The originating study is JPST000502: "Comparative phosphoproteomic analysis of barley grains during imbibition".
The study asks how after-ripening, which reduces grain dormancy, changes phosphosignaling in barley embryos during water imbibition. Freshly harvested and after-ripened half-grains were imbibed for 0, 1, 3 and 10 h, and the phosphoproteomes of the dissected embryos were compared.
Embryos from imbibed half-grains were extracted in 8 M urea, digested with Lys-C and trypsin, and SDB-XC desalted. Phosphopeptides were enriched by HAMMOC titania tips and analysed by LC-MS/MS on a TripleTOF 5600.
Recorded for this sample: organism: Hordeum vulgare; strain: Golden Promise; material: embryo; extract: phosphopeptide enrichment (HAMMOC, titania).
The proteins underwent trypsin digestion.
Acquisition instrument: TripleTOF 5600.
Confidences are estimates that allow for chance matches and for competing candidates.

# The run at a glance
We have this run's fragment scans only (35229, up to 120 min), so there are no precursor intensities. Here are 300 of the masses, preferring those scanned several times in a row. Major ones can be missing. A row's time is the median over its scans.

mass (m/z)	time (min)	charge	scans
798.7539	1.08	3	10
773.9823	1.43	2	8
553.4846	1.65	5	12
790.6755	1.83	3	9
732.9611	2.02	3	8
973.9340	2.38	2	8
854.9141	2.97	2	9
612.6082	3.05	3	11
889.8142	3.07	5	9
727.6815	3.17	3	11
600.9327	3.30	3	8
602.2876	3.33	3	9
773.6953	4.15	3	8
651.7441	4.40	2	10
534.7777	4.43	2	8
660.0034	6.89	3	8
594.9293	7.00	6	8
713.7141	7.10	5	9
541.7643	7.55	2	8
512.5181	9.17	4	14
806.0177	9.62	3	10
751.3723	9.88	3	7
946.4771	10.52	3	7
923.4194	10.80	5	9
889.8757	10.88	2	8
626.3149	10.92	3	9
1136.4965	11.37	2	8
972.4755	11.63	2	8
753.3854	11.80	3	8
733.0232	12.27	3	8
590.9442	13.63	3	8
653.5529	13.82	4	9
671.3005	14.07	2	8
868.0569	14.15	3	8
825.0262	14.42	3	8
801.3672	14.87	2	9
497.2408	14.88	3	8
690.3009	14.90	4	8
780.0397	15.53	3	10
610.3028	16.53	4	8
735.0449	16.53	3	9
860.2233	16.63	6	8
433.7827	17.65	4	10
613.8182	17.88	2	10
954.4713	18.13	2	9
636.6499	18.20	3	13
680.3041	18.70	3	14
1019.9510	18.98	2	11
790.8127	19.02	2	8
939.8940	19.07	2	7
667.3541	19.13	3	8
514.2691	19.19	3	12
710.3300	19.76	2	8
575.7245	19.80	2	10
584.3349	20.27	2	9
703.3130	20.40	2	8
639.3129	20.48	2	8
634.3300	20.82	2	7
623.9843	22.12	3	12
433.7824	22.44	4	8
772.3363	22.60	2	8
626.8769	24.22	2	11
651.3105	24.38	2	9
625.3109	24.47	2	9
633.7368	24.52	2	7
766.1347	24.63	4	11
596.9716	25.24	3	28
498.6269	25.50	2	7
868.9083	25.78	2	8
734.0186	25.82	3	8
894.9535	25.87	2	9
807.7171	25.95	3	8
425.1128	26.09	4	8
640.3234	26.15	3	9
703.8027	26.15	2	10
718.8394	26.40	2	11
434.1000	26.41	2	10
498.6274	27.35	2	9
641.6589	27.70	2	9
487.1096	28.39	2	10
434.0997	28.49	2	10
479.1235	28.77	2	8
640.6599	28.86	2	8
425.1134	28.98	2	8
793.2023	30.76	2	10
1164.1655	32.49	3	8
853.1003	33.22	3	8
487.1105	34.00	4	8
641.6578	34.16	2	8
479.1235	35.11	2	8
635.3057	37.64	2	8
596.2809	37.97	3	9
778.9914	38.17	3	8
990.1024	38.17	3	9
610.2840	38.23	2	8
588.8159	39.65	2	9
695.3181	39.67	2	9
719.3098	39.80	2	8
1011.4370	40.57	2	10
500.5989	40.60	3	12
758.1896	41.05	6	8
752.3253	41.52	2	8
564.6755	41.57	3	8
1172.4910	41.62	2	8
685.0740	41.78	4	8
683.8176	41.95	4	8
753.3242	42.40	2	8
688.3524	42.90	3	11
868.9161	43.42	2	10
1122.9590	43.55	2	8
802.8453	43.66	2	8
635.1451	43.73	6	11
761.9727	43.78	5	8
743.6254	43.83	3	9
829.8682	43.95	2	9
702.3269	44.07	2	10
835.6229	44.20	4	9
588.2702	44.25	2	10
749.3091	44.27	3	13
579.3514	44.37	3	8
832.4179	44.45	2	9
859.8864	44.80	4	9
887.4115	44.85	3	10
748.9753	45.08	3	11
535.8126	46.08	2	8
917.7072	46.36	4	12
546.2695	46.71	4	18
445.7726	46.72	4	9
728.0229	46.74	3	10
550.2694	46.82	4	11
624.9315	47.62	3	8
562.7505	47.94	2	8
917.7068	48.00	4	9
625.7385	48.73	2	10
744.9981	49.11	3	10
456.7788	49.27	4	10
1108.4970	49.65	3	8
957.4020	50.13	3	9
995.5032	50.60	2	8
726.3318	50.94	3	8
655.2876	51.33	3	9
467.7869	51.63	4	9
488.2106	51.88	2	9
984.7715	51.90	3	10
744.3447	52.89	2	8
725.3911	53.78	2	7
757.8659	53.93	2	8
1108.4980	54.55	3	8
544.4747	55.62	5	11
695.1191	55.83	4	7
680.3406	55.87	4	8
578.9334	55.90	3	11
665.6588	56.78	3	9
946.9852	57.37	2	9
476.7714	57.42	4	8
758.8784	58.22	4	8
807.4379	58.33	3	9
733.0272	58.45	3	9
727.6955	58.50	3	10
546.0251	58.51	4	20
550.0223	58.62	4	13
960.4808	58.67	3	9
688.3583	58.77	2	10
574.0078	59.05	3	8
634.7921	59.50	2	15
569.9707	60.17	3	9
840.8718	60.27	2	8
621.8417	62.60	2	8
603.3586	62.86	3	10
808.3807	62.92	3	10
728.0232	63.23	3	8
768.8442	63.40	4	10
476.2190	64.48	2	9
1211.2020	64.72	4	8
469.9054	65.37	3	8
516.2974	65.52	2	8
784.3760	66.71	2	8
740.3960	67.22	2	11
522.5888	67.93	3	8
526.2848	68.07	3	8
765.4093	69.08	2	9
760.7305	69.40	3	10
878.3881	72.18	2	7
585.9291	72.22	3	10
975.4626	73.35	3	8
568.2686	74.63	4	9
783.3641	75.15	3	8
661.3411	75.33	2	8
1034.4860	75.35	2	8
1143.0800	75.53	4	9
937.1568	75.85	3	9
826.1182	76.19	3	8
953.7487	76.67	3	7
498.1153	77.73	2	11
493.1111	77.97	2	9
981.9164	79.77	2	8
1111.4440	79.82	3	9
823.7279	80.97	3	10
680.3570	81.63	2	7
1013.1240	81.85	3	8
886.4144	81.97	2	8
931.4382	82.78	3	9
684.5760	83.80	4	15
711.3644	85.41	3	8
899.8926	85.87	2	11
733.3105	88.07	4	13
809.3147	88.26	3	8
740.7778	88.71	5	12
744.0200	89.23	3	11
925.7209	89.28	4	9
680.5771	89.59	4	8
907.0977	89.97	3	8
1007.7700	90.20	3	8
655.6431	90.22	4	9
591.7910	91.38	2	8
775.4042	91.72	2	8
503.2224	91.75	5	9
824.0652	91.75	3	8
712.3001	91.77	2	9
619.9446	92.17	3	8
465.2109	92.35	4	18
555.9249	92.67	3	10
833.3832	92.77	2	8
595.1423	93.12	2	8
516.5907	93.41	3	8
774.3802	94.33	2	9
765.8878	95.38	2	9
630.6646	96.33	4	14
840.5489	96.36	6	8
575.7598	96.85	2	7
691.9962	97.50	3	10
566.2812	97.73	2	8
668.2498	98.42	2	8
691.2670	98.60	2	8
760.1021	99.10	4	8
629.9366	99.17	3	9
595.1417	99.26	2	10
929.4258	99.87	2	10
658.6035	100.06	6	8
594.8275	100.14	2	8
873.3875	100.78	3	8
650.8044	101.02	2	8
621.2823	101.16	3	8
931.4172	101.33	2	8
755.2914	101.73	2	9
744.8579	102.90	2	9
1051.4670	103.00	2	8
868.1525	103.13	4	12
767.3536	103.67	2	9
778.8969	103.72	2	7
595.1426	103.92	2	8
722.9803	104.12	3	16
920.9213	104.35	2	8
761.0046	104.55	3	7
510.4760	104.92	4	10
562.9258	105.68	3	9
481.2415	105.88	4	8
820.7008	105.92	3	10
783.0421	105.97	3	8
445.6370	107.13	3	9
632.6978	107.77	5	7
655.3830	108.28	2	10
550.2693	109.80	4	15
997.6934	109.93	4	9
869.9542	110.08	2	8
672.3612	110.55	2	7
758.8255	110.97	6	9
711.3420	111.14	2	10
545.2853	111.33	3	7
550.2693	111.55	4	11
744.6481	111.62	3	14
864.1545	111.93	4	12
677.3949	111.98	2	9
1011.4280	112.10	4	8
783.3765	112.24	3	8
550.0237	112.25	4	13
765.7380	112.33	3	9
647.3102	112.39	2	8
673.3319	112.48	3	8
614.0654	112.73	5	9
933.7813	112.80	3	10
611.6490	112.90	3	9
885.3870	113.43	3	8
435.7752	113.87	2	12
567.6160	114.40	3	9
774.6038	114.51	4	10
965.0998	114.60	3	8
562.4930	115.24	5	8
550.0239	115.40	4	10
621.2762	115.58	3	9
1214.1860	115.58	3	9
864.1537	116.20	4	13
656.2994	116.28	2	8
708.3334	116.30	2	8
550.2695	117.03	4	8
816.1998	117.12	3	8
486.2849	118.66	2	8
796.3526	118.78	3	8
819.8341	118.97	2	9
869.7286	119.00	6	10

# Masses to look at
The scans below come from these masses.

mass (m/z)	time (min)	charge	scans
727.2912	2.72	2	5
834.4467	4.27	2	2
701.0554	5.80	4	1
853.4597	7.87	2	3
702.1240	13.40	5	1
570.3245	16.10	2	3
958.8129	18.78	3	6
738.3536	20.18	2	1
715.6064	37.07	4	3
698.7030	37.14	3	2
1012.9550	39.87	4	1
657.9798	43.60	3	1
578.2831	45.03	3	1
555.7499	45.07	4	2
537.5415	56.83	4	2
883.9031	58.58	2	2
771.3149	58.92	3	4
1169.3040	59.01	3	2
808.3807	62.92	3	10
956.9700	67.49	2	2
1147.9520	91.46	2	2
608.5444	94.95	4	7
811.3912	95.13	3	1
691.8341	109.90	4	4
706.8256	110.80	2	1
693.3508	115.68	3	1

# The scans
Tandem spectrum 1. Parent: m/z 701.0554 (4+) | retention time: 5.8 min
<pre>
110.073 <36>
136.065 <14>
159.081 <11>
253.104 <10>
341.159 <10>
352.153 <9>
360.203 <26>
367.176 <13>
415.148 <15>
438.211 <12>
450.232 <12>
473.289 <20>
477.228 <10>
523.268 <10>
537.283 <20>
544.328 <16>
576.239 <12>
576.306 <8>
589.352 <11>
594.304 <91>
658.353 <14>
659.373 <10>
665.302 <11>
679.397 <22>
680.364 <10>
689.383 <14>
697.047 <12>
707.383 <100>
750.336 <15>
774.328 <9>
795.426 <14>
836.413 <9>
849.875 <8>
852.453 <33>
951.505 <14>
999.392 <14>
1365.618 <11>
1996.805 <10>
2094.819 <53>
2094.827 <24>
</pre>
Peaks accounted for:
360.203,y4
473.289,y5
544.328,y6
658.353,y7
795.426,y8
852.453,y9
951.505,y10
999.392,y19^2
2094.819,y20
1365.618,y27^2
367.176,b4
438.211,b5
537.283,b6
594.304,b7
707.383,b8
774.328,y15-H2O^2
1996.805,y20-H3PO4
689.383,b8-H2O
679.397,a8
415.148,internal PSDD
110.073,imm. H
Suggested sequence: AHGTAVGLPSDDDM(ox)GNS(ph)EVGHNALGAGR - toss-up, 60%; else AHGTAVGLPS(ph)DDDM(ox)GNSEVGHNALGAGR - long shot, 30%
Positional isomers that this scan does not fully resolve.

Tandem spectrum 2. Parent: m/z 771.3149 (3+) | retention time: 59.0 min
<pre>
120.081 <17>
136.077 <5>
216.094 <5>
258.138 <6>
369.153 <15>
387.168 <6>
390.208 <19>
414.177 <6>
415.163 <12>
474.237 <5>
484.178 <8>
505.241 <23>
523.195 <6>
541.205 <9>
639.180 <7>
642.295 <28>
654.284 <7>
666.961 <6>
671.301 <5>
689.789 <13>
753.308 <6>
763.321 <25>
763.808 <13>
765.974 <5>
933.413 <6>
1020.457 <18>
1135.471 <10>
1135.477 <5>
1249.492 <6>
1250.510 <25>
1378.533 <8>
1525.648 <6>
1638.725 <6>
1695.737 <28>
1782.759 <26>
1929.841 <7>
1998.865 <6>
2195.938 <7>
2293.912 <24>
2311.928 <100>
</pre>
Peaks accounted for:
390.208,y3
505.241,y4
642.295,y5
933.413,y7
1020.457,y8
1135.477,y9
1250.510,y10
689.789,y11^2
1525.648,y12
763.321,y12^2
1638.725,y13
1695.737,y14
1782.759,y15
1929.841,y16
216.094,b2
1998.865,y17-H3PO4
2311.928,prec
120.081,imm. F
136.077,imm. Y
Suggested sequence: QSS(ph)FSGLFQDDSYQHDTNR - toss-up, 55%; else QSSFS(ph)GLFQDDSYQHDTNR - long shot, 25%; else QS(ph)SFSGLFQDDSYQHDTNR - long shot, 15%
Positional isomers that this scan does not fully resolve.

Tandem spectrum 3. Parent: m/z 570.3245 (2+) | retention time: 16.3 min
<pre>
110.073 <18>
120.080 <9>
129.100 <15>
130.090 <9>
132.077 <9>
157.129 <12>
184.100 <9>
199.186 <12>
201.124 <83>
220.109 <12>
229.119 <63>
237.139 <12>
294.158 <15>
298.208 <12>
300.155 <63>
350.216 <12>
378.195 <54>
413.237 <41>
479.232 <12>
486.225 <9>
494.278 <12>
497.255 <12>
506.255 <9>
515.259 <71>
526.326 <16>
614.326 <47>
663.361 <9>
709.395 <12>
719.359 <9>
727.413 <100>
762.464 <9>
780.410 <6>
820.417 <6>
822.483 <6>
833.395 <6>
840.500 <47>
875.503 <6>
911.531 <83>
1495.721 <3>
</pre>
Peaks accounted for:
378.195,y4
515.259,y5
614.326,y6
727.413,y7
840.500,y8
911.531,y9
229.119,b2
300.155,b3
413.237,b4
526.326,b5
762.464,b7
497.255,y5-H2O
709.395,y7-H2O
822.483,y8-H2O
201.124,a2
294.158,internal VHG
110.073,imm. H
Suggested sequence: DLALLVHGSSK - near certain, 99%

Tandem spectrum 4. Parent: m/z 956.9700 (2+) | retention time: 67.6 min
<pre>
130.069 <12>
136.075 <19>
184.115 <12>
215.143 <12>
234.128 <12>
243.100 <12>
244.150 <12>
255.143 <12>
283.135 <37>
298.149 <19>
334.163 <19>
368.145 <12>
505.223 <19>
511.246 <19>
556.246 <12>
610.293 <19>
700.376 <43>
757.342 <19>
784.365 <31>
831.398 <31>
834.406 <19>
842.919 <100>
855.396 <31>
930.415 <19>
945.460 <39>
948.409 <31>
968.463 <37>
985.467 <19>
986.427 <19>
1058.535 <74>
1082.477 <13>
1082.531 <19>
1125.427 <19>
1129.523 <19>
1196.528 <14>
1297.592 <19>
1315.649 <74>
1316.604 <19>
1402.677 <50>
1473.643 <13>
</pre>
Peaks accounted for:
700.376,y8
831.398,y9
945.460,y10
1058.535,y11
1315.649,y13
1402.677,y14
842.919,y17^2
511.246,b5
784.365,b7
855.396,b8
1082.531,b10
834.406,y17-NH3^2
1196.528,b11-NH3
556.246,internal PGQSW
Suggested sequence: LDPGQSWALNMPAGTAGAR - very likely, 90%

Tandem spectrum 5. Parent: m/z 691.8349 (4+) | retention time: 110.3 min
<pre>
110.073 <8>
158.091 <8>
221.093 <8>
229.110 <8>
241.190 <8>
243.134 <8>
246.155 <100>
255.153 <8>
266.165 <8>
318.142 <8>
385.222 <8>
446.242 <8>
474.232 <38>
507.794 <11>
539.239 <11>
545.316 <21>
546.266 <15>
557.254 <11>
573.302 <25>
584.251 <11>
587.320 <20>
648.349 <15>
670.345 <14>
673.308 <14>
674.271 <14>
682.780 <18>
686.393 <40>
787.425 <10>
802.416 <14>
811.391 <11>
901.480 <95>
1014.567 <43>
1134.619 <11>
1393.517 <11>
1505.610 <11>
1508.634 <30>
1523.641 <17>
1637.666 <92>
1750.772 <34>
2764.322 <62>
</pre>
Peaks accounted for:
246.155,y2
546.266,y5
1523.641,y12
1637.666,y13
1750.772,y14
584.251,y14^3
474.232,b5
573.302,b6
686.393,b7
787.425,b8
901.480,b9
1014.567,b10
158.091,y1-NH3
1505.610,y12-H2O
446.242,a5
2764.322,prec
221.093,internal GY
243.134,internal LE
318.142,internal PGY
587.320,internal PGYGVI
Suggested sequence: VPGYGVITNIINGGLEC(gsh)GRGQDAR - long shot, 35%

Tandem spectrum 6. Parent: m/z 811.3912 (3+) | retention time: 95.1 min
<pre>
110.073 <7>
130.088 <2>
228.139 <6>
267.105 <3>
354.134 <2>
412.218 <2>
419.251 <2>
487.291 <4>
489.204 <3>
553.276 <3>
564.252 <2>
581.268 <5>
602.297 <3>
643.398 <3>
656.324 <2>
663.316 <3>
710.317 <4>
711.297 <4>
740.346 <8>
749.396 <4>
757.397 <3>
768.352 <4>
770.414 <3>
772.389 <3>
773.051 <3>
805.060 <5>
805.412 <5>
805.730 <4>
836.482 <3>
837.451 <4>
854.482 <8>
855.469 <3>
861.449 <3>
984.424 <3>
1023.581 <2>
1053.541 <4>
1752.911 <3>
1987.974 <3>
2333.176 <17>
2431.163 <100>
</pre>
Peaks accounted for:
487.291,y5
643.398,y6
854.482,y8
861.449,y16^2
1987.974,y18
228.139,b2
581.268,b5
710.317,b6
656.324,b12^2
130.088,y1-NH3
836.482,y8-H2O
837.451,y8-NH3
1752.911,y17-H3PO4
1053.541,y20-H3PO4^2
564.252,b5-NH3
740.346,b14-H3PO4^2
553.276,a5
805.060,prec-H2O^3
2431.163,prec
110.073,imm. H
Suggested sequence: LNTDHEGPFGSRVS(ph)PNRPATAK with an M+1 precursor - very likely, 85%; else LNTDHEGPFGS(ph)RVSPNRPATAK with an M+1 precursor - long shot, 5%
Positional isomers that this scan does not fully resolve.

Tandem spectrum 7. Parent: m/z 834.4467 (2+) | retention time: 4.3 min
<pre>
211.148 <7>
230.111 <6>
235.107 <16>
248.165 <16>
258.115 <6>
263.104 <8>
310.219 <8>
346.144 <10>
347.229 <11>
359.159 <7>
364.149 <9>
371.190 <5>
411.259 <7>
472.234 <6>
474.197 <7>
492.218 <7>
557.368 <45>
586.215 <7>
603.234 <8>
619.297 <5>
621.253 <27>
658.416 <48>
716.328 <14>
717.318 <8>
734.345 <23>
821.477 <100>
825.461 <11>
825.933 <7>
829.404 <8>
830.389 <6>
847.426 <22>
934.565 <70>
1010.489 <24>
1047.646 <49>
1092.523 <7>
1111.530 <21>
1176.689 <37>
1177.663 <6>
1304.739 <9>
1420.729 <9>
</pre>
Peaks accounted for:
248.165,y2
347.229,y3
557.368,y5
658.416,y6
821.477,y7
934.565,y8
1047.646,y9
1176.689,y10
1304.739,y11
263.104,b2
364.149,b3
492.218,b4
621.253,b5
734.345,b6
847.426,b7
1010.489,b8
1111.530,b9
1420.729,b12
346.144,b3-H2O
474.197,b4-H2O
603.234,b5-H2O
716.328,b6-H2O
717.318,b6-NH3
829.404,b7-H2O
830.389,b7-NH3
235.107,a2
825.933,prec-NH3^2
359.159,internal TQE
411.259,internal TPLV
Suggested sequence: DFTQELLYTPLVTK - near certain, 99%

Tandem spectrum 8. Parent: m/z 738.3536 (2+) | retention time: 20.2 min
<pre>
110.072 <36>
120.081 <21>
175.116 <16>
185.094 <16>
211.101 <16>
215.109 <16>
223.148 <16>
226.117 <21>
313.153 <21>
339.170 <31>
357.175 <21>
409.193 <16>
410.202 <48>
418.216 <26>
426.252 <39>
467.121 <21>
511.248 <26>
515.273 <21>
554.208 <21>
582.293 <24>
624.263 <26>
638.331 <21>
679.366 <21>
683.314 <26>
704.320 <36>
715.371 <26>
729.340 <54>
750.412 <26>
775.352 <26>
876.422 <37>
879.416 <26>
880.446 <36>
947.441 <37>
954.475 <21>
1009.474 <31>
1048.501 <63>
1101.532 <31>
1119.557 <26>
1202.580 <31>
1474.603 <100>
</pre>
Peaks accounted for:
175.116,y1
704.320,y6
775.352,y7
876.422,y8
947.441,y9
1048.501,y10
185.094,b2
357.175,b4
1101.532,y11-H2O
1202.580,y12-H2O
339.170,b4-H2O
410.202,b5-H2O
511.248,b6-H2O
582.293,b7-H2O
729.340,prec-H2O^2
Suggested sequence: (ac)-AAATATATAAEEEAR - near certain, 99%

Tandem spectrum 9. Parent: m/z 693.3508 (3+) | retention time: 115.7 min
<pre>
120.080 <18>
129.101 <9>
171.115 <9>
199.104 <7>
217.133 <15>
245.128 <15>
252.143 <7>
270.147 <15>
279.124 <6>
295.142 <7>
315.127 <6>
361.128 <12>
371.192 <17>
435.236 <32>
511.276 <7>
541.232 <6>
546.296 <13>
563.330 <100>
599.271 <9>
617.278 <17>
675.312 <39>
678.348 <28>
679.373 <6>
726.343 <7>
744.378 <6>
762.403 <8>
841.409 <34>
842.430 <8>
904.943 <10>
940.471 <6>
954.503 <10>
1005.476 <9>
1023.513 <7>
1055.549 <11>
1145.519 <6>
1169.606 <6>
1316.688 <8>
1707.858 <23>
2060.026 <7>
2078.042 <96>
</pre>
Peaks accounted for:
563.330,y4
678.348,y5
841.409,y6
954.503,y7
1055.549,y8
1169.606,y9
1316.688,y10
1707.858,y13
904.943,y14^2
940.471,y15^2
199.104,b2
270.147,b3
371.192,b4
1023.513,b9
129.101,y1-H2O
546.296,y4-NH3
744.378,b7-H2O
1005.476,b9-H2O
171.115,a2
2078.042,prec
217.133,internal PF-CO
245.128,internal PF
295.142,internal FF
120.080,imm. F
Suggested sequence: TPATPFFFNTLYDPYRK - near certain, 99%

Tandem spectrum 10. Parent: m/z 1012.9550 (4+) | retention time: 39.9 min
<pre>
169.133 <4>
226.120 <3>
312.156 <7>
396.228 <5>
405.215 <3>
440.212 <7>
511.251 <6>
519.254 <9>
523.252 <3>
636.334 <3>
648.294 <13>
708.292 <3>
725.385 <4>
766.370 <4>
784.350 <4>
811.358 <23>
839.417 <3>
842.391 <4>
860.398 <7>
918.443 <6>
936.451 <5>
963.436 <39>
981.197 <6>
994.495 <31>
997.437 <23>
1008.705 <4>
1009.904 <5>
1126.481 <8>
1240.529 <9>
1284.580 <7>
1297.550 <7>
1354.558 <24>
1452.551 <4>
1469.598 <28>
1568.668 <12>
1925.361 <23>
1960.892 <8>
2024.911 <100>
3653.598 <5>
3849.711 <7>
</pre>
Peaks accounted for: none made
Suggested sequence: no confident match

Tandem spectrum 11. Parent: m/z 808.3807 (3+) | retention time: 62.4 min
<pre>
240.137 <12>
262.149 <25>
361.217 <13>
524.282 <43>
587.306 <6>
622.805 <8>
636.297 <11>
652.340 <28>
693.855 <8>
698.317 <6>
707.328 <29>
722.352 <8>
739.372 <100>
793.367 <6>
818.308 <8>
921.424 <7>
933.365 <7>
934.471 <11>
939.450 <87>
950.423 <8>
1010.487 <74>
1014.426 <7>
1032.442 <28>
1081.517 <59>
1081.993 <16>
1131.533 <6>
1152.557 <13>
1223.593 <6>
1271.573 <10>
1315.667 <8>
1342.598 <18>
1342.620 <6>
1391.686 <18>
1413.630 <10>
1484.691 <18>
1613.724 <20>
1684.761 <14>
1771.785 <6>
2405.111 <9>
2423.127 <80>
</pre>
Peaks accounted for:
262.149,y2
361.217,y3
524.282,y4
652.340,y5
739.372,y6
939.450,y8
1010.487,y9
1081.517,y10
1152.557,y11
1223.593,y12
1391.686,y14
933.365,b8
1032.442,b9
1271.573,b12
636.297,b12^2
1342.598,b13
1413.630,b14
707.328,b14^2
1484.691,b15
1613.724,b16
1684.761,b17
1771.785,b18
950.423,b19^2
722.352,y6-NH3
921.424,y8-H2O
934.471,b9-H3PO4
1014.426,b9-H2O
587.306,b12-H3PO4^2
622.805,b13-H3PO4^2
1315.667,b14-H3PO4
698.317,b14-H2O^2
693.855,b15-H3PO4^2
2423.127,prec
Suggested sequence: LTSES(ph)PTHVPAAAAAEASQYVSR - likely, 75%; else LTS(ph)ESPTHVPAAAAAEASQYVSR - long shot, 15%; else LT(ph)SESPTHVPAAAAAEASQYVSR - long shot, 5%
Positional isomers that this scan does not fully resolve.

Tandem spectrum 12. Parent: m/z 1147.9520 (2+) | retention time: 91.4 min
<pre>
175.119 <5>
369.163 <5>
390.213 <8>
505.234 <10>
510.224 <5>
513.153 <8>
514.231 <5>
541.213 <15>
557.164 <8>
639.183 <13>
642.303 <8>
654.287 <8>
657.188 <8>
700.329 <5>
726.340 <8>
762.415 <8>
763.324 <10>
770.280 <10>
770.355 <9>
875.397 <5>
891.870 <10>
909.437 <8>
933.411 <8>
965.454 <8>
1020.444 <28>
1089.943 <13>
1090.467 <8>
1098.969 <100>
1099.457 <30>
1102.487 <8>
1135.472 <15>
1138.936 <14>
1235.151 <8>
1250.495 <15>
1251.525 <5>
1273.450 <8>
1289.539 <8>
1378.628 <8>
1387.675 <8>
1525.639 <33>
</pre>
Peaks accounted for:
175.119,y1
390.213,y3
505.234,y4
642.303,y5
770.355,y6
933.411,y7
1020.444,y8
1135.472,y9
1250.495,y10
1525.639,y12
763.324,y12^2
891.870,y15^2
657.188,b6
770.280,b7
639.183,b6-H2O
1098.969,prec-H3PO4^2
1138.936,prec-H2O^2
Suggested sequence: (pyro)-QS(ph)SFSGLFQDDSYQHDTNR - toss-up, 45%; else (pyro)-QSS(ph)FSGLFQDDSYQHDTNR - toss-up, 45%; else (pyro)-QSSFS(ph)GLFQDDSYQHDTNR - long shot, 10%
Positional isomers that this scan does not fully resolve.

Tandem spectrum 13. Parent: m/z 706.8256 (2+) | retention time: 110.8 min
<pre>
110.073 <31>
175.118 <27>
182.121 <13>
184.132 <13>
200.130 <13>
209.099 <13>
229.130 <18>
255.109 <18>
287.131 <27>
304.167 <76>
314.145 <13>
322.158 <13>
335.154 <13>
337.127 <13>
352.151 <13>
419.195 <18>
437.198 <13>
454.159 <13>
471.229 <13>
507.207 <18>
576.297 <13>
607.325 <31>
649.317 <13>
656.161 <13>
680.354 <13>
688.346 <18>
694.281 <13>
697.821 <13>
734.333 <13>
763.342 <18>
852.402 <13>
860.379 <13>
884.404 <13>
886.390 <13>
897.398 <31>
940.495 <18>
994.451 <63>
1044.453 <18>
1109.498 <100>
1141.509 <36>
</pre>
Peaks accounted for:
175.118,y1
304.167,y2
419.195,y3
734.333,y6
897.398,y7
1044.453,y8
1141.509,y9
649.317,y10^2
994.451,b8
1109.498,b9
287.131,y2-NH3
255.109,b2-NH3
697.821,prec-H2O^2
Suggested sequence: DRPFYVTDDER - near certain, 99%

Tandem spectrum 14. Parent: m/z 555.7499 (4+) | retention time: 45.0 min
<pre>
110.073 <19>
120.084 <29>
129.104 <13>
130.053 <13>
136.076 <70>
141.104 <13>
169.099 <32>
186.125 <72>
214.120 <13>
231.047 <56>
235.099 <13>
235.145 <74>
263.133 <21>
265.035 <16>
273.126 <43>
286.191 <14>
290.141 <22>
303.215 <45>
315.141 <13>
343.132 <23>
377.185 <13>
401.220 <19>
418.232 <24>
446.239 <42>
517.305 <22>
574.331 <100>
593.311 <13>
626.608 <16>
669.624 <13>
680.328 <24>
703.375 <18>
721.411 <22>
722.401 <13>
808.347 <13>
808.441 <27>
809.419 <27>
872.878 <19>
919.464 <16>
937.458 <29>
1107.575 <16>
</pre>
Peaks accounted for:
303.215,y2
517.305,y4
574.331,y5
721.411,y6
808.441,y7
937.458,y8
1107.575,y10
872.878,y13^2
669.624,y15^3
214.120,b2
377.185,b3
129.104,y1-H2O
286.191,y2-NH3
401.220,y3-NH3
703.375,y6-H2O
919.464,y8-H2O
186.125,a2
120.084,imm. F
136.076,imm. Y
Suggested sequence: NVYVNDC(gsh)GLESFGVDRK - very likely, 85%

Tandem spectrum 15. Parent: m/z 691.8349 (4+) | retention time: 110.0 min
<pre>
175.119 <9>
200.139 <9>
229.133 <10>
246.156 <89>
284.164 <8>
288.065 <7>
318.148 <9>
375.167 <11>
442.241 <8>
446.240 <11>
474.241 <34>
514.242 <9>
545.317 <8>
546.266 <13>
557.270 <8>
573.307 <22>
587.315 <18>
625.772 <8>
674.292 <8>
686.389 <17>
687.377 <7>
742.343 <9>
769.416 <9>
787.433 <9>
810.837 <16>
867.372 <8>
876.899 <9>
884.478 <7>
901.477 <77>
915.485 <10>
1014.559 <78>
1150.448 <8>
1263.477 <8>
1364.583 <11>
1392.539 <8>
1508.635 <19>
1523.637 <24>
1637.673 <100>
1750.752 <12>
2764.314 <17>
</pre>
Peaks accounted for:
175.119,y1
246.156,y2
546.266,y5
1523.637,y12
1637.673,y13
1750.752,y14
474.241,b5
573.307,b6
686.389,b7
787.433,b8
901.477,b9
1014.559,b10
229.133,y2-NH3
1150.448,y8-NH3
810.837,y13-NH3^2
867.372,y14-NH3^2
769.416,b8-H2O
446.240,a5
2764.314,prec
375.167,internal PGYG
587.315,internal PGYGVI
Suggested sequence: VPGYGVITNIINGGLEC(gsh)GRGQDAR - long shot, 35%

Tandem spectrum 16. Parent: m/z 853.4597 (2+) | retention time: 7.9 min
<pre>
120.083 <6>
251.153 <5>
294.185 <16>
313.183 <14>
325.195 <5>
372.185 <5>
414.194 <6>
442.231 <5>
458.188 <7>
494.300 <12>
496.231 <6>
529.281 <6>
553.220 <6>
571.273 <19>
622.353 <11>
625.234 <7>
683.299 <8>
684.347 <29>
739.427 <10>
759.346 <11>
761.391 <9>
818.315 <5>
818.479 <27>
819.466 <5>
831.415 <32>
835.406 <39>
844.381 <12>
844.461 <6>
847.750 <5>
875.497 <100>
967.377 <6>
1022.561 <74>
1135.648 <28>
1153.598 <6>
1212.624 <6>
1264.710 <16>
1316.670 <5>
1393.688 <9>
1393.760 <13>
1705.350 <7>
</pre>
Peaks accounted for:
294.185,y2
494.300,y4
622.353,y5
818.479,y7
875.497,y8
1022.561,y9
1135.648,y10
1264.710,y11
1393.760,y12
761.391,y13^2
313.183,b3
442.231,b4
571.273,b5
684.347,b6
831.415,b7
1212.624,b11
844.461,prec-H2O^2
458.188,internal AQEE
120.083,imm. F
Suggested sequence: IAQEEIFGPVQSIFK - near certain, 99%

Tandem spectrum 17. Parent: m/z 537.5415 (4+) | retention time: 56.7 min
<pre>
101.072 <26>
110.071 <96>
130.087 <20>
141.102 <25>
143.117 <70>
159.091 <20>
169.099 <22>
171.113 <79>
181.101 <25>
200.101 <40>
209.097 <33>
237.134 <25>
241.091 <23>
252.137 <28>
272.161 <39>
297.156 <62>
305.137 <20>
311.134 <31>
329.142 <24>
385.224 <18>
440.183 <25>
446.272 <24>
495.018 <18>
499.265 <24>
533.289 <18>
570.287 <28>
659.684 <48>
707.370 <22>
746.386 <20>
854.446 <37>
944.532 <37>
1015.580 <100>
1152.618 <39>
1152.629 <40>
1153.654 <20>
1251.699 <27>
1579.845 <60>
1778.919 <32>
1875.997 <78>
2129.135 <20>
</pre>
Peaks accounted for:
446.272,y3
944.532,y7
1015.580,y8
1152.629,y9
1251.699,y10
1579.845,y13
854.446,y14^2
1778.919,y15
1875.997,y16
659.684,y17^3
171.113,b2
272.161,b3
130.087,y1-NH3
746.386,y12-NH3^2
707.370,b14-NH3^2
143.117,a2
533.289,prec-NH3^4
141.102,internal PA-CO
169.099,internal PA
237.134,internal VH
297.156,internal PAQ
499.265,internal NLRD
101.072,imm. Q
110.071,imm. H
159.091,imm. W
Suggested sequence: VATPAQAQEVHANLRDWLK - near certain, 99%

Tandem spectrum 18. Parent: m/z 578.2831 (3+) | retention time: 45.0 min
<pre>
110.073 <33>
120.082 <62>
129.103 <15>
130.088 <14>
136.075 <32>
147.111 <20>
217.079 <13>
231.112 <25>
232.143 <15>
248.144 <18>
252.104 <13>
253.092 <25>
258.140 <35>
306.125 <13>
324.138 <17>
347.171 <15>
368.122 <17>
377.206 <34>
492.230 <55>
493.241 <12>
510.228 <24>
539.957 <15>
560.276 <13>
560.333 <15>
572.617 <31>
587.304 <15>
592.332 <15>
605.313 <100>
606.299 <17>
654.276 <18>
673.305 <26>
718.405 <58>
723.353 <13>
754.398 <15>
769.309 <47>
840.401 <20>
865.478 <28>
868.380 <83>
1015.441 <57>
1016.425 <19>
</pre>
Peaks accounted for:
147.111,y1
377.206,y3
492.230,y4
605.313,y5
718.405,y6
865.478,y7
723.353,y12^2
654.276,b6
769.309,b7
868.380,b8
1015.441,b9
129.103,y1-H2O
130.088,y1-NH3
258.140,y2-H2O
587.304,y5-H2O
572.617,prec-NH3^3
253.092,internal HD
368.122,internal HDD
110.073,imm. H
120.082,imm. F
Suggested sequence: SSLNHDDVFILDTEK - near certain, 99%

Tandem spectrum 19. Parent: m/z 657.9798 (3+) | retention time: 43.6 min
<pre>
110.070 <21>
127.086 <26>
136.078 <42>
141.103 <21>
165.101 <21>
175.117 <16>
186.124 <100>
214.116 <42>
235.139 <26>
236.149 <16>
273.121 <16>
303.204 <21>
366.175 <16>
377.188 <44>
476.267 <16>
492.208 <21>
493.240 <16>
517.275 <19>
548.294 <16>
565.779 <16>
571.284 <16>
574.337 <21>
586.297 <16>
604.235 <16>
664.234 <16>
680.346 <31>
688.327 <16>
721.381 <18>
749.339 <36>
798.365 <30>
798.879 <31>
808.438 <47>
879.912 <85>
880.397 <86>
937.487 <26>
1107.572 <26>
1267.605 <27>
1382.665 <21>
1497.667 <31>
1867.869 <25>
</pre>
Against scan 14, the neutral mass is about 248.05 Da lighter. Shared peaks include that scan's b2, b3, y5, y7 and y10.
Peaks accounted for:
574.337,y5
808.438,y7
937.487,y8
1107.572,y10
1267.605,y11
798.365,y14^2
879.912,y15^2
214.116,b2
377.188,b3
517.275,y9-NH3^2
186.124,a2
492.208,internal YVND
136.078,imm. Y
Suggested sequence: NVYVNDC(cam)GLESFGVDRK - very likely, 90%

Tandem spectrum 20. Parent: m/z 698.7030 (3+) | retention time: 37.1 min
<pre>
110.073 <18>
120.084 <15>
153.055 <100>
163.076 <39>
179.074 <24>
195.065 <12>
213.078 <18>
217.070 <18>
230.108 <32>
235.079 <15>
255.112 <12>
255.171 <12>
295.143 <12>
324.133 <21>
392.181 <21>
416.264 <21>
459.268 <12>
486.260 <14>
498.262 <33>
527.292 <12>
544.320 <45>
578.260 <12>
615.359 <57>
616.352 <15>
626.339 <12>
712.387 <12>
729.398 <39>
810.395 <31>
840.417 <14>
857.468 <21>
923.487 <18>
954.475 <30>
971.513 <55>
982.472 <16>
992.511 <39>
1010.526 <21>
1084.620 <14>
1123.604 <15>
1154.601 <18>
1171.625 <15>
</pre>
Peaks accounted for:
416.264,y4
544.320,y5
615.359,y6
729.398,y7
857.468,y8
971.513,y9
486.260,y9^2
1171.625,y11
498.262,b5
810.395,b8
923.487,b9
1010.526,b10
1123.604,b11
527.292,y5-NH3
712.387,y7-NH3
840.417,y8-NH3
954.475,y9-NH3
1154.601,y11-NH3
992.511,b10-H2O
Suggested sequence: IGPTEPSQLSINQNAQGLAR - near certain, 99%

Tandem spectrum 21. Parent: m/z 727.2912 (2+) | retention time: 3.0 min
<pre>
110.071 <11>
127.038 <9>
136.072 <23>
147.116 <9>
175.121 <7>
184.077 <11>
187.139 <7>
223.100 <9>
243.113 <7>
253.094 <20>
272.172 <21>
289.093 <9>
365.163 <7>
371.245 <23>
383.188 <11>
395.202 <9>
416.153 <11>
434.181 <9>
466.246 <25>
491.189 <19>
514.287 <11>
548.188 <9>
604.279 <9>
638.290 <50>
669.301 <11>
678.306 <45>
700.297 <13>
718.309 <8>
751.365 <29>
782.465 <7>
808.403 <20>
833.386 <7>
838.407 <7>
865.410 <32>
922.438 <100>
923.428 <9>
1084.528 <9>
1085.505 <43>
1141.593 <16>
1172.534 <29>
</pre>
Peaks accounted for:
175.121,y1
395.202,y3
466.246,y4
638.290,y6
751.365,y7
808.403,y8
865.410,y9
922.438,y10
1085.505,y11
1172.534,y12
491.189,b6-H3PO4
718.309,b9-H3PO4
678.306,prec-H3PO4^2
Suggested sequence: S(ph)GGSYGGGLGDAYGR - very likely, 95%

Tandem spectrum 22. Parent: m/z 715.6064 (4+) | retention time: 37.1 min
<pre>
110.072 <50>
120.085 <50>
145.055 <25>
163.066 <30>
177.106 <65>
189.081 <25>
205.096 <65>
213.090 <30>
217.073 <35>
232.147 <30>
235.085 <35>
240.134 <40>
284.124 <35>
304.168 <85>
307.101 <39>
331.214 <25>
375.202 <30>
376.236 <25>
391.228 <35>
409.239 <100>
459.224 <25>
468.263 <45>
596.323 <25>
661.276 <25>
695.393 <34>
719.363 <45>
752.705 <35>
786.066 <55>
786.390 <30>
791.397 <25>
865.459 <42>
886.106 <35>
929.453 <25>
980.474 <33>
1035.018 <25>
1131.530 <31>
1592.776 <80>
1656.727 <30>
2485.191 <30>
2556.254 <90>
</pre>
Peaks accounted for:
331.214,y3
468.263,y4
596.323,y5
695.393,y6
929.453,y8
1131.530,y10
1035.018,y19^2
719.363,y20^3
786.066,y22^3
2485.191,y23
2556.254,y24
205.096,b2
304.168,b3
375.202,b4
791.397,b8
1592.776,y15-CH4SO
110.072,imm. H
Suggested sequence: GFVAETVSGVQKPEADLSDM(ox)SVQHVGR - very likely, 90%

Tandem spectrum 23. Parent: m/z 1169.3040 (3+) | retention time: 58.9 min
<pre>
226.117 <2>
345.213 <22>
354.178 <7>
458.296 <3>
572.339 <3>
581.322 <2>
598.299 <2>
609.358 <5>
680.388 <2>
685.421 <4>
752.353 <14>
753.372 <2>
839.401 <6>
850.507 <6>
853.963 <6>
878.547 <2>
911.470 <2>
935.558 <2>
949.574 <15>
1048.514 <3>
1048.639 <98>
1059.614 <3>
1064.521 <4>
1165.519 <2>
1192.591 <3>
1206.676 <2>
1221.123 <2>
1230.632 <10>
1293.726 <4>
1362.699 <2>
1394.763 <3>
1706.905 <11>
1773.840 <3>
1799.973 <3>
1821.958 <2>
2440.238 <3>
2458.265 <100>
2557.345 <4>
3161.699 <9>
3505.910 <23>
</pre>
Peaks accounted for:
345.213,y3
458.296,y4
572.339,y5
685.421,y6
1059.614,y9
1206.676,y10
1293.726,y11
1394.763,y12
1706.905,y15
853.963,y15^2
1821.958,y16
911.470,y16^2
2458.265,y23
2557.345,y24
850.507,b9
949.574,b10
1048.639,b11
1799.973,b19
3161.699,b31
2440.238,y23-H2O
1221.123,y23-NH3^2
3505.910,prec
609.358,internal PVDVVV
Suggested sequence: VGLVAPVDVVVPPGNTGLDPSQTSFFQVLNIPTK - very likely, 90%

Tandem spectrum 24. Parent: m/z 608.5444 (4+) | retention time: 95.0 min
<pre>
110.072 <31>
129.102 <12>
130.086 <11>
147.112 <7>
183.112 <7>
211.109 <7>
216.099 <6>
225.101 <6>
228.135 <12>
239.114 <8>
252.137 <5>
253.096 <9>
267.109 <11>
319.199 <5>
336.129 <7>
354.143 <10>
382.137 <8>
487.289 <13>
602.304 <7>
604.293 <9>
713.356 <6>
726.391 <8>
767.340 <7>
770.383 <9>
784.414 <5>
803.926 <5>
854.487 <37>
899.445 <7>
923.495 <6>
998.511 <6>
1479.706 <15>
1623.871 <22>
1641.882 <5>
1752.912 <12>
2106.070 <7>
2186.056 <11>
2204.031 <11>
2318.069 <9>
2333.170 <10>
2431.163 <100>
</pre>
Peaks accounted for:
147.112,y1
319.199,y3
487.289,y5
854.487,y8
2204.031,y20
2318.069,y21
228.135,b2
767.340,b7
129.102,y1-H2O
130.086,y1-NH3
1623.871,y16-H3PO4
1752.912,y17-H3PO4
2106.070,y20-H3PO4
211.109,b2-NH3
1479.706,b14-H3PO4
604.293,prec-NH3^4
2431.163,prec
216.099,internal NT
225.101,internal DH-CO
239.114,internal HE-CO
253.096,internal DH
267.109,internal HE
336.129,internal TDH-H2O
354.143,internal TDH
382.137,internal DHE
110.072,imm. H
Suggested sequence: LNTDHEGPFGSRVS(ph)PNRPATAK - likely, 80%; else LNTDHEGPFGS(ph)RVSPNRPATAK - long shot, 10%
Positional isomers that this scan does not fully resolve.

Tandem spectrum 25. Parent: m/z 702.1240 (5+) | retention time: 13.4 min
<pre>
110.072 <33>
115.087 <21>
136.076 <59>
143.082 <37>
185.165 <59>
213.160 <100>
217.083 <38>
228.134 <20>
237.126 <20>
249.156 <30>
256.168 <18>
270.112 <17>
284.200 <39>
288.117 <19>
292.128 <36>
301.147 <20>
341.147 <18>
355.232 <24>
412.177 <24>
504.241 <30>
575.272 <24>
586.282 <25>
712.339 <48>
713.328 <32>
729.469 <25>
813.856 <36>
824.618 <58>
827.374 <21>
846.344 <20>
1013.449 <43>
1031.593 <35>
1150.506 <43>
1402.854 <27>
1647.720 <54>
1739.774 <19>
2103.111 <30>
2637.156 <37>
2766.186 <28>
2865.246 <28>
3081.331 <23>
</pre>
Peaks accounted for:
504.241,y5
575.272,y6
712.339,y7
827.374,y8
1013.449,y9
1150.506,y10
813.856,y14^2
1739.774,y15
2766.186,y22
2865.246,y23
3081.331,y25
1647.720,y28^2
213.160,b2
284.200,b3
355.232,b4
185.165,a2
115.087,internal AA-CO
143.082,internal AA
217.083,internal SE
228.134,internal VGA
256.168,internal LAA
288.117,internal ASE
292.128,internal GAY
110.072,imm. H
136.076,imm. Y
Suggested sequence: VLAAASEVGAYIDC(gsh)VLTTHHHWDHAGGNEK - long shot, 35%

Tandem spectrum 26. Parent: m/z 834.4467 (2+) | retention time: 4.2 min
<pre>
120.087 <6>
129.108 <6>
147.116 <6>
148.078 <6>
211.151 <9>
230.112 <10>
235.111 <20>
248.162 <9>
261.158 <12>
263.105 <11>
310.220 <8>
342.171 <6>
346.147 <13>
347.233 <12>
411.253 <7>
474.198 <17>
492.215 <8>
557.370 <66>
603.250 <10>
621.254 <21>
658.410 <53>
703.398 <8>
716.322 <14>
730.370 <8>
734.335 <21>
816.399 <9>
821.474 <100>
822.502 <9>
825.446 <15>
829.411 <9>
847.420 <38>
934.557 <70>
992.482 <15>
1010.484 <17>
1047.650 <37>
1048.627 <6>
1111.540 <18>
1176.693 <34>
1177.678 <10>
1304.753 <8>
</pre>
Same precursor as scan 7 and at about the same time. Shared peaks include scan 7's y3, y5, y6, y7, y8, y9, y10 and y11.
Peaks accounted for:
248.162,y2
347.233,y3
557.370,y5
658.410,y6
821.474,y7
934.557,y8
1047.650,y9
1176.693,y10
1304.753,y11
703.398,y12^2
263.105,b2
492.215,b4
621.254,b5
734.335,b6
847.420,b7
1010.484,b8
1111.540,b9
474.198,b4-H2O
603.250,b5-H2O
716.322,b6-H2O
829.411,b7-H2O
992.482,b8-H2O
235.111,a2
825.446,prec-H2O^2
Suggested sequence: DFTQELLYTPLVTK - near certain, 99%

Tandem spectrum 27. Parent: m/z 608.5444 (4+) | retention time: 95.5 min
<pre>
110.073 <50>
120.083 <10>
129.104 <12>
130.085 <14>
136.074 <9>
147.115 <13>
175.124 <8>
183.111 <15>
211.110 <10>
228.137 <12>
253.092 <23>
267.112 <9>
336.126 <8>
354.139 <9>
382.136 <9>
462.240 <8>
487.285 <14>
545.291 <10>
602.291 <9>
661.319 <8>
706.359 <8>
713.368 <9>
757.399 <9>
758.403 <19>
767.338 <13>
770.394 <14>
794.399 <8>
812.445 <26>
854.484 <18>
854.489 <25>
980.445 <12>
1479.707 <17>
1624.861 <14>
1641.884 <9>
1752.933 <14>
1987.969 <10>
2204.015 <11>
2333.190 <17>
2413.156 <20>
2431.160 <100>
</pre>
Peaks accounted for:
147.115,y1
487.285,y5
854.484,y8
1987.969,y18
2204.015,y20
228.137,b2
767.338,b7
129.104,y1-H2O
130.085,y1-NH3
812.445,y16-H3PO4^2
1752.933,y17-H3PO4
211.110,b2-NH3
1479.707,b14-H3PO4
2431.160,prec
382.136,internal DHE
545.291,internal PFGSR
110.073,imm. H
120.083,imm. F
Suggested sequence: LNTDHEGPFGSRVS(ph)PNRPATAK - likely, 70%; else LNTDHEGPFGS(ph)RVSPNRPATAK - long shot, 20%
Positional isomers that this scan does not fully resolve.

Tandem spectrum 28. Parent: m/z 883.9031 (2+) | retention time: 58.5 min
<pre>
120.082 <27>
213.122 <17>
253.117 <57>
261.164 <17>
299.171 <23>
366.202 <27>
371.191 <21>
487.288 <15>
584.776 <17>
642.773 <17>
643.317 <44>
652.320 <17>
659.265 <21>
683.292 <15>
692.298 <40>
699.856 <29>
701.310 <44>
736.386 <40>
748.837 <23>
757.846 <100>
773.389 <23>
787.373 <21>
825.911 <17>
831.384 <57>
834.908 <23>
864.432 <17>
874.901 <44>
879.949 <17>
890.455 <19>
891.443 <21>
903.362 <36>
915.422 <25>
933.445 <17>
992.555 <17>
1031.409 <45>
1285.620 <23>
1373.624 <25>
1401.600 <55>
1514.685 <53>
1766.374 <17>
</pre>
Peaks accounted for:
253.117,y2
366.202,y3
736.386,y7
864.432,y8
992.555,y9
903.362,b9
1031.409,b10
1401.600,b14
701.310,b14^2
1514.685,b15
757.846,b15^2
831.384,b16^2
933.445,b10-H3PO4
642.773,b13-H2O^2
652.320,b14-H3PO4^2
692.298,b14-H2O^2
748.837,b15-H2O^2
834.908,prec-H3PO4^2
874.901,prec-H2O^2
371.191,internal PSSV
120.082,imm. F
Suggested sequence: AGASS(ph)SSFKQPSSVIFS - long shot, 30%; else AGAS(ph)SSSFKQPSSVIFS - long shot, 25%; else AGASSS(ph)SFKQPSSVIFS - long shot, 20%; else AGASSSS(ph)FKQPSSVIFS - long shot, 15%
Positional isomers that this scan does not fully resolve.

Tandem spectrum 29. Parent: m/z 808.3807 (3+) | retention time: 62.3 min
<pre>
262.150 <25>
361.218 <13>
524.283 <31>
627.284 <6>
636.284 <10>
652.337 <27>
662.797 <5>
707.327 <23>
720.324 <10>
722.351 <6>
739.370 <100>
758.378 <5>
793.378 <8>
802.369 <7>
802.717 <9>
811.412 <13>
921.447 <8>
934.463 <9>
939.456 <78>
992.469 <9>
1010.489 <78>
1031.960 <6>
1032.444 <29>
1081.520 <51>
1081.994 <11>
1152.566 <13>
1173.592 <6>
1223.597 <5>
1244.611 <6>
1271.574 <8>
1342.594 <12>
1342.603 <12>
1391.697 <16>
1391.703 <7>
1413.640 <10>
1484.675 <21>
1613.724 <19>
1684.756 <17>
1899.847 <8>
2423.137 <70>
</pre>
Peaks accounted for:
262.150,y2
361.218,y3
524.283,y4
652.337,y5
739.370,y6
939.456,y8
1010.489,y9
1081.520,y10
1152.566,y11
1223.597,y12
1391.697,y14
1032.444,b9
1271.574,b12
636.284,b12^2
1342.603,b13
1413.640,b14
707.327,b14^2
1484.675,b15
1613.724,b16
1684.756,b17
1899.847,b19
1031.960,b20^2
722.351,y6-NH3
793.378,y7-NH3
921.447,y8-H2O
992.469,y9-H2O
934.463,b9-H3PO4
1173.592,b12-H3PO4
627.284,b12-H2O^2
1244.611,b13-H3PO4
662.797,b13-H2O^2
758.378,b16-H3PO4^2
802.369,prec-H2O^3
802.717,prec-NH3^3
2423.137,prec
Suggested sequence: LTSES(ph)PTHVPAAAAAEASQYVSR - likely, 70%; else LTS(ph)ESPTHVPAAAAAEASQYVSR - long shot, 15%; else LTSESPT(ph)HVPAAAAAEASQYVSR - long shot, 5%; else LT(ph)SESPTHVPAAAAAEASQYVSR - long shot, 5%
Positional isomers that this scan does not fully resolve.

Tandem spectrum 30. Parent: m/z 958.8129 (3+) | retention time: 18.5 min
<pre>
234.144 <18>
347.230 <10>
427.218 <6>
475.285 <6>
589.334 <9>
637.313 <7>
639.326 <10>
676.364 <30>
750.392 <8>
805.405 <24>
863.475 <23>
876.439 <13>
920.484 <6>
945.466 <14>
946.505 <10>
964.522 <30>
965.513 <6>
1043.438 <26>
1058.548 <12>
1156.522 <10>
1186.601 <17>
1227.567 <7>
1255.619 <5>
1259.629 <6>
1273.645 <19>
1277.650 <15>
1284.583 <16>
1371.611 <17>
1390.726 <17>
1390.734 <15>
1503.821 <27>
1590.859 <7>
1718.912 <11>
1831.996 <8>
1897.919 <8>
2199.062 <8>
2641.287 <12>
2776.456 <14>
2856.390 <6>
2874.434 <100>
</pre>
Peaks accounted for:
234.144,y2
347.230,y3
475.285,y4
589.334,y5
676.364,y6
805.405,y7
876.439,y8
1043.438,y9
1156.522,y10
1227.567,y11
1284.583,y12
1371.611,y13
637.313,b7
750.392,b8
863.475,b9
964.522,b10
1277.650,b13
639.326,b13^2
1390.734,b14
1503.821,b15
1590.859,b16
1718.912,b18
1831.996,b19
2199.062,b22
2641.287,b26
945.466,y9-H3PO4
1058.548,y10-H3PO4
1186.601,y12-H3PO4
1273.645,y13-H3PO4
946.505,b10-H2O
1259.629,b13-H2O
1255.619,b25-H2O^2
2874.434,prec
427.218,internal PSEI
Suggested sequence: VGGNATHLITPSEIISGALS(ph)AESNQISK - near certain, 99%

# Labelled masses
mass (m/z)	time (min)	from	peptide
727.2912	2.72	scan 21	S(ph)GGSYGGGLGDAYGR
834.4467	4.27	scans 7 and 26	DFTQELLYTPLVTK
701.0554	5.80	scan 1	AHGTAVGLPSDDDM(ox)GNS(ph)EVGHNALGAGR (site uncertain)
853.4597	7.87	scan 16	IAQEEIFGPVQSIFK
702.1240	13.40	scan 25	VLAAASEVGAYIDC(gsh)VLTTHHHWDHAGGNEK (only a guess)
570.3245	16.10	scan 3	DLALLVHGSSK
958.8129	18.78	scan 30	VGGNATHLITPSEIISGALS(ph)AESNQISK
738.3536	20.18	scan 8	(ac)-AAATATATAAEEEAR
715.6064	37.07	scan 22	GFVAETVSGVQKPEADLSDM(ox)SVQHVGR
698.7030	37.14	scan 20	IGPTEPSQLSINQNAQGLAR
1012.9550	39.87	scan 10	no label
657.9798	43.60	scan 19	NVYVNDC(cam)GLESFGVDRK
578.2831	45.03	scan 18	SSLNHDDVFILDTEK
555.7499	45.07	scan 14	NVYVNDC(gsh)GLESFGVDRK
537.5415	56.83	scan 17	VATPAQAQEVHANLRDWLK
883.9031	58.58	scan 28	AGASS(ph)SSFKQPSSVIFS (site uncertain)
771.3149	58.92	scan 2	QSS(ph)FSGLFQDDSYQHDTNR (site uncertain)
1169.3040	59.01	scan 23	VGLVAPVDVVVPPGNTGLDPSQTSFFQVLNIPTK
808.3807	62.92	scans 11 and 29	LTSES(ph)PTHVPAAAAAEASQYVSR (site uncertain)
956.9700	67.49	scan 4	LDPGQSWALNMPAGTAGAR
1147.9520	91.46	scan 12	(pyro)-QS(ph)SFSGLFQDDSYQHDTNR (site uncertain)
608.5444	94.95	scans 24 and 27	LNTDHEGPFGSRVS(ph)PNRPATAK (site uncertain)
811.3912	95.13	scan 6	LNTDHEGPFGSRVS(ph)PNRPATAK with an M+1 precursor (site uncertain)
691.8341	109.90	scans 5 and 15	VPGYGVITNIINGGLEC(gsh)GRGQDAR (only a guess)
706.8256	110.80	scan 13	DRPFYVTDDER
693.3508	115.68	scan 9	TPATPFFFNTLYDPYRK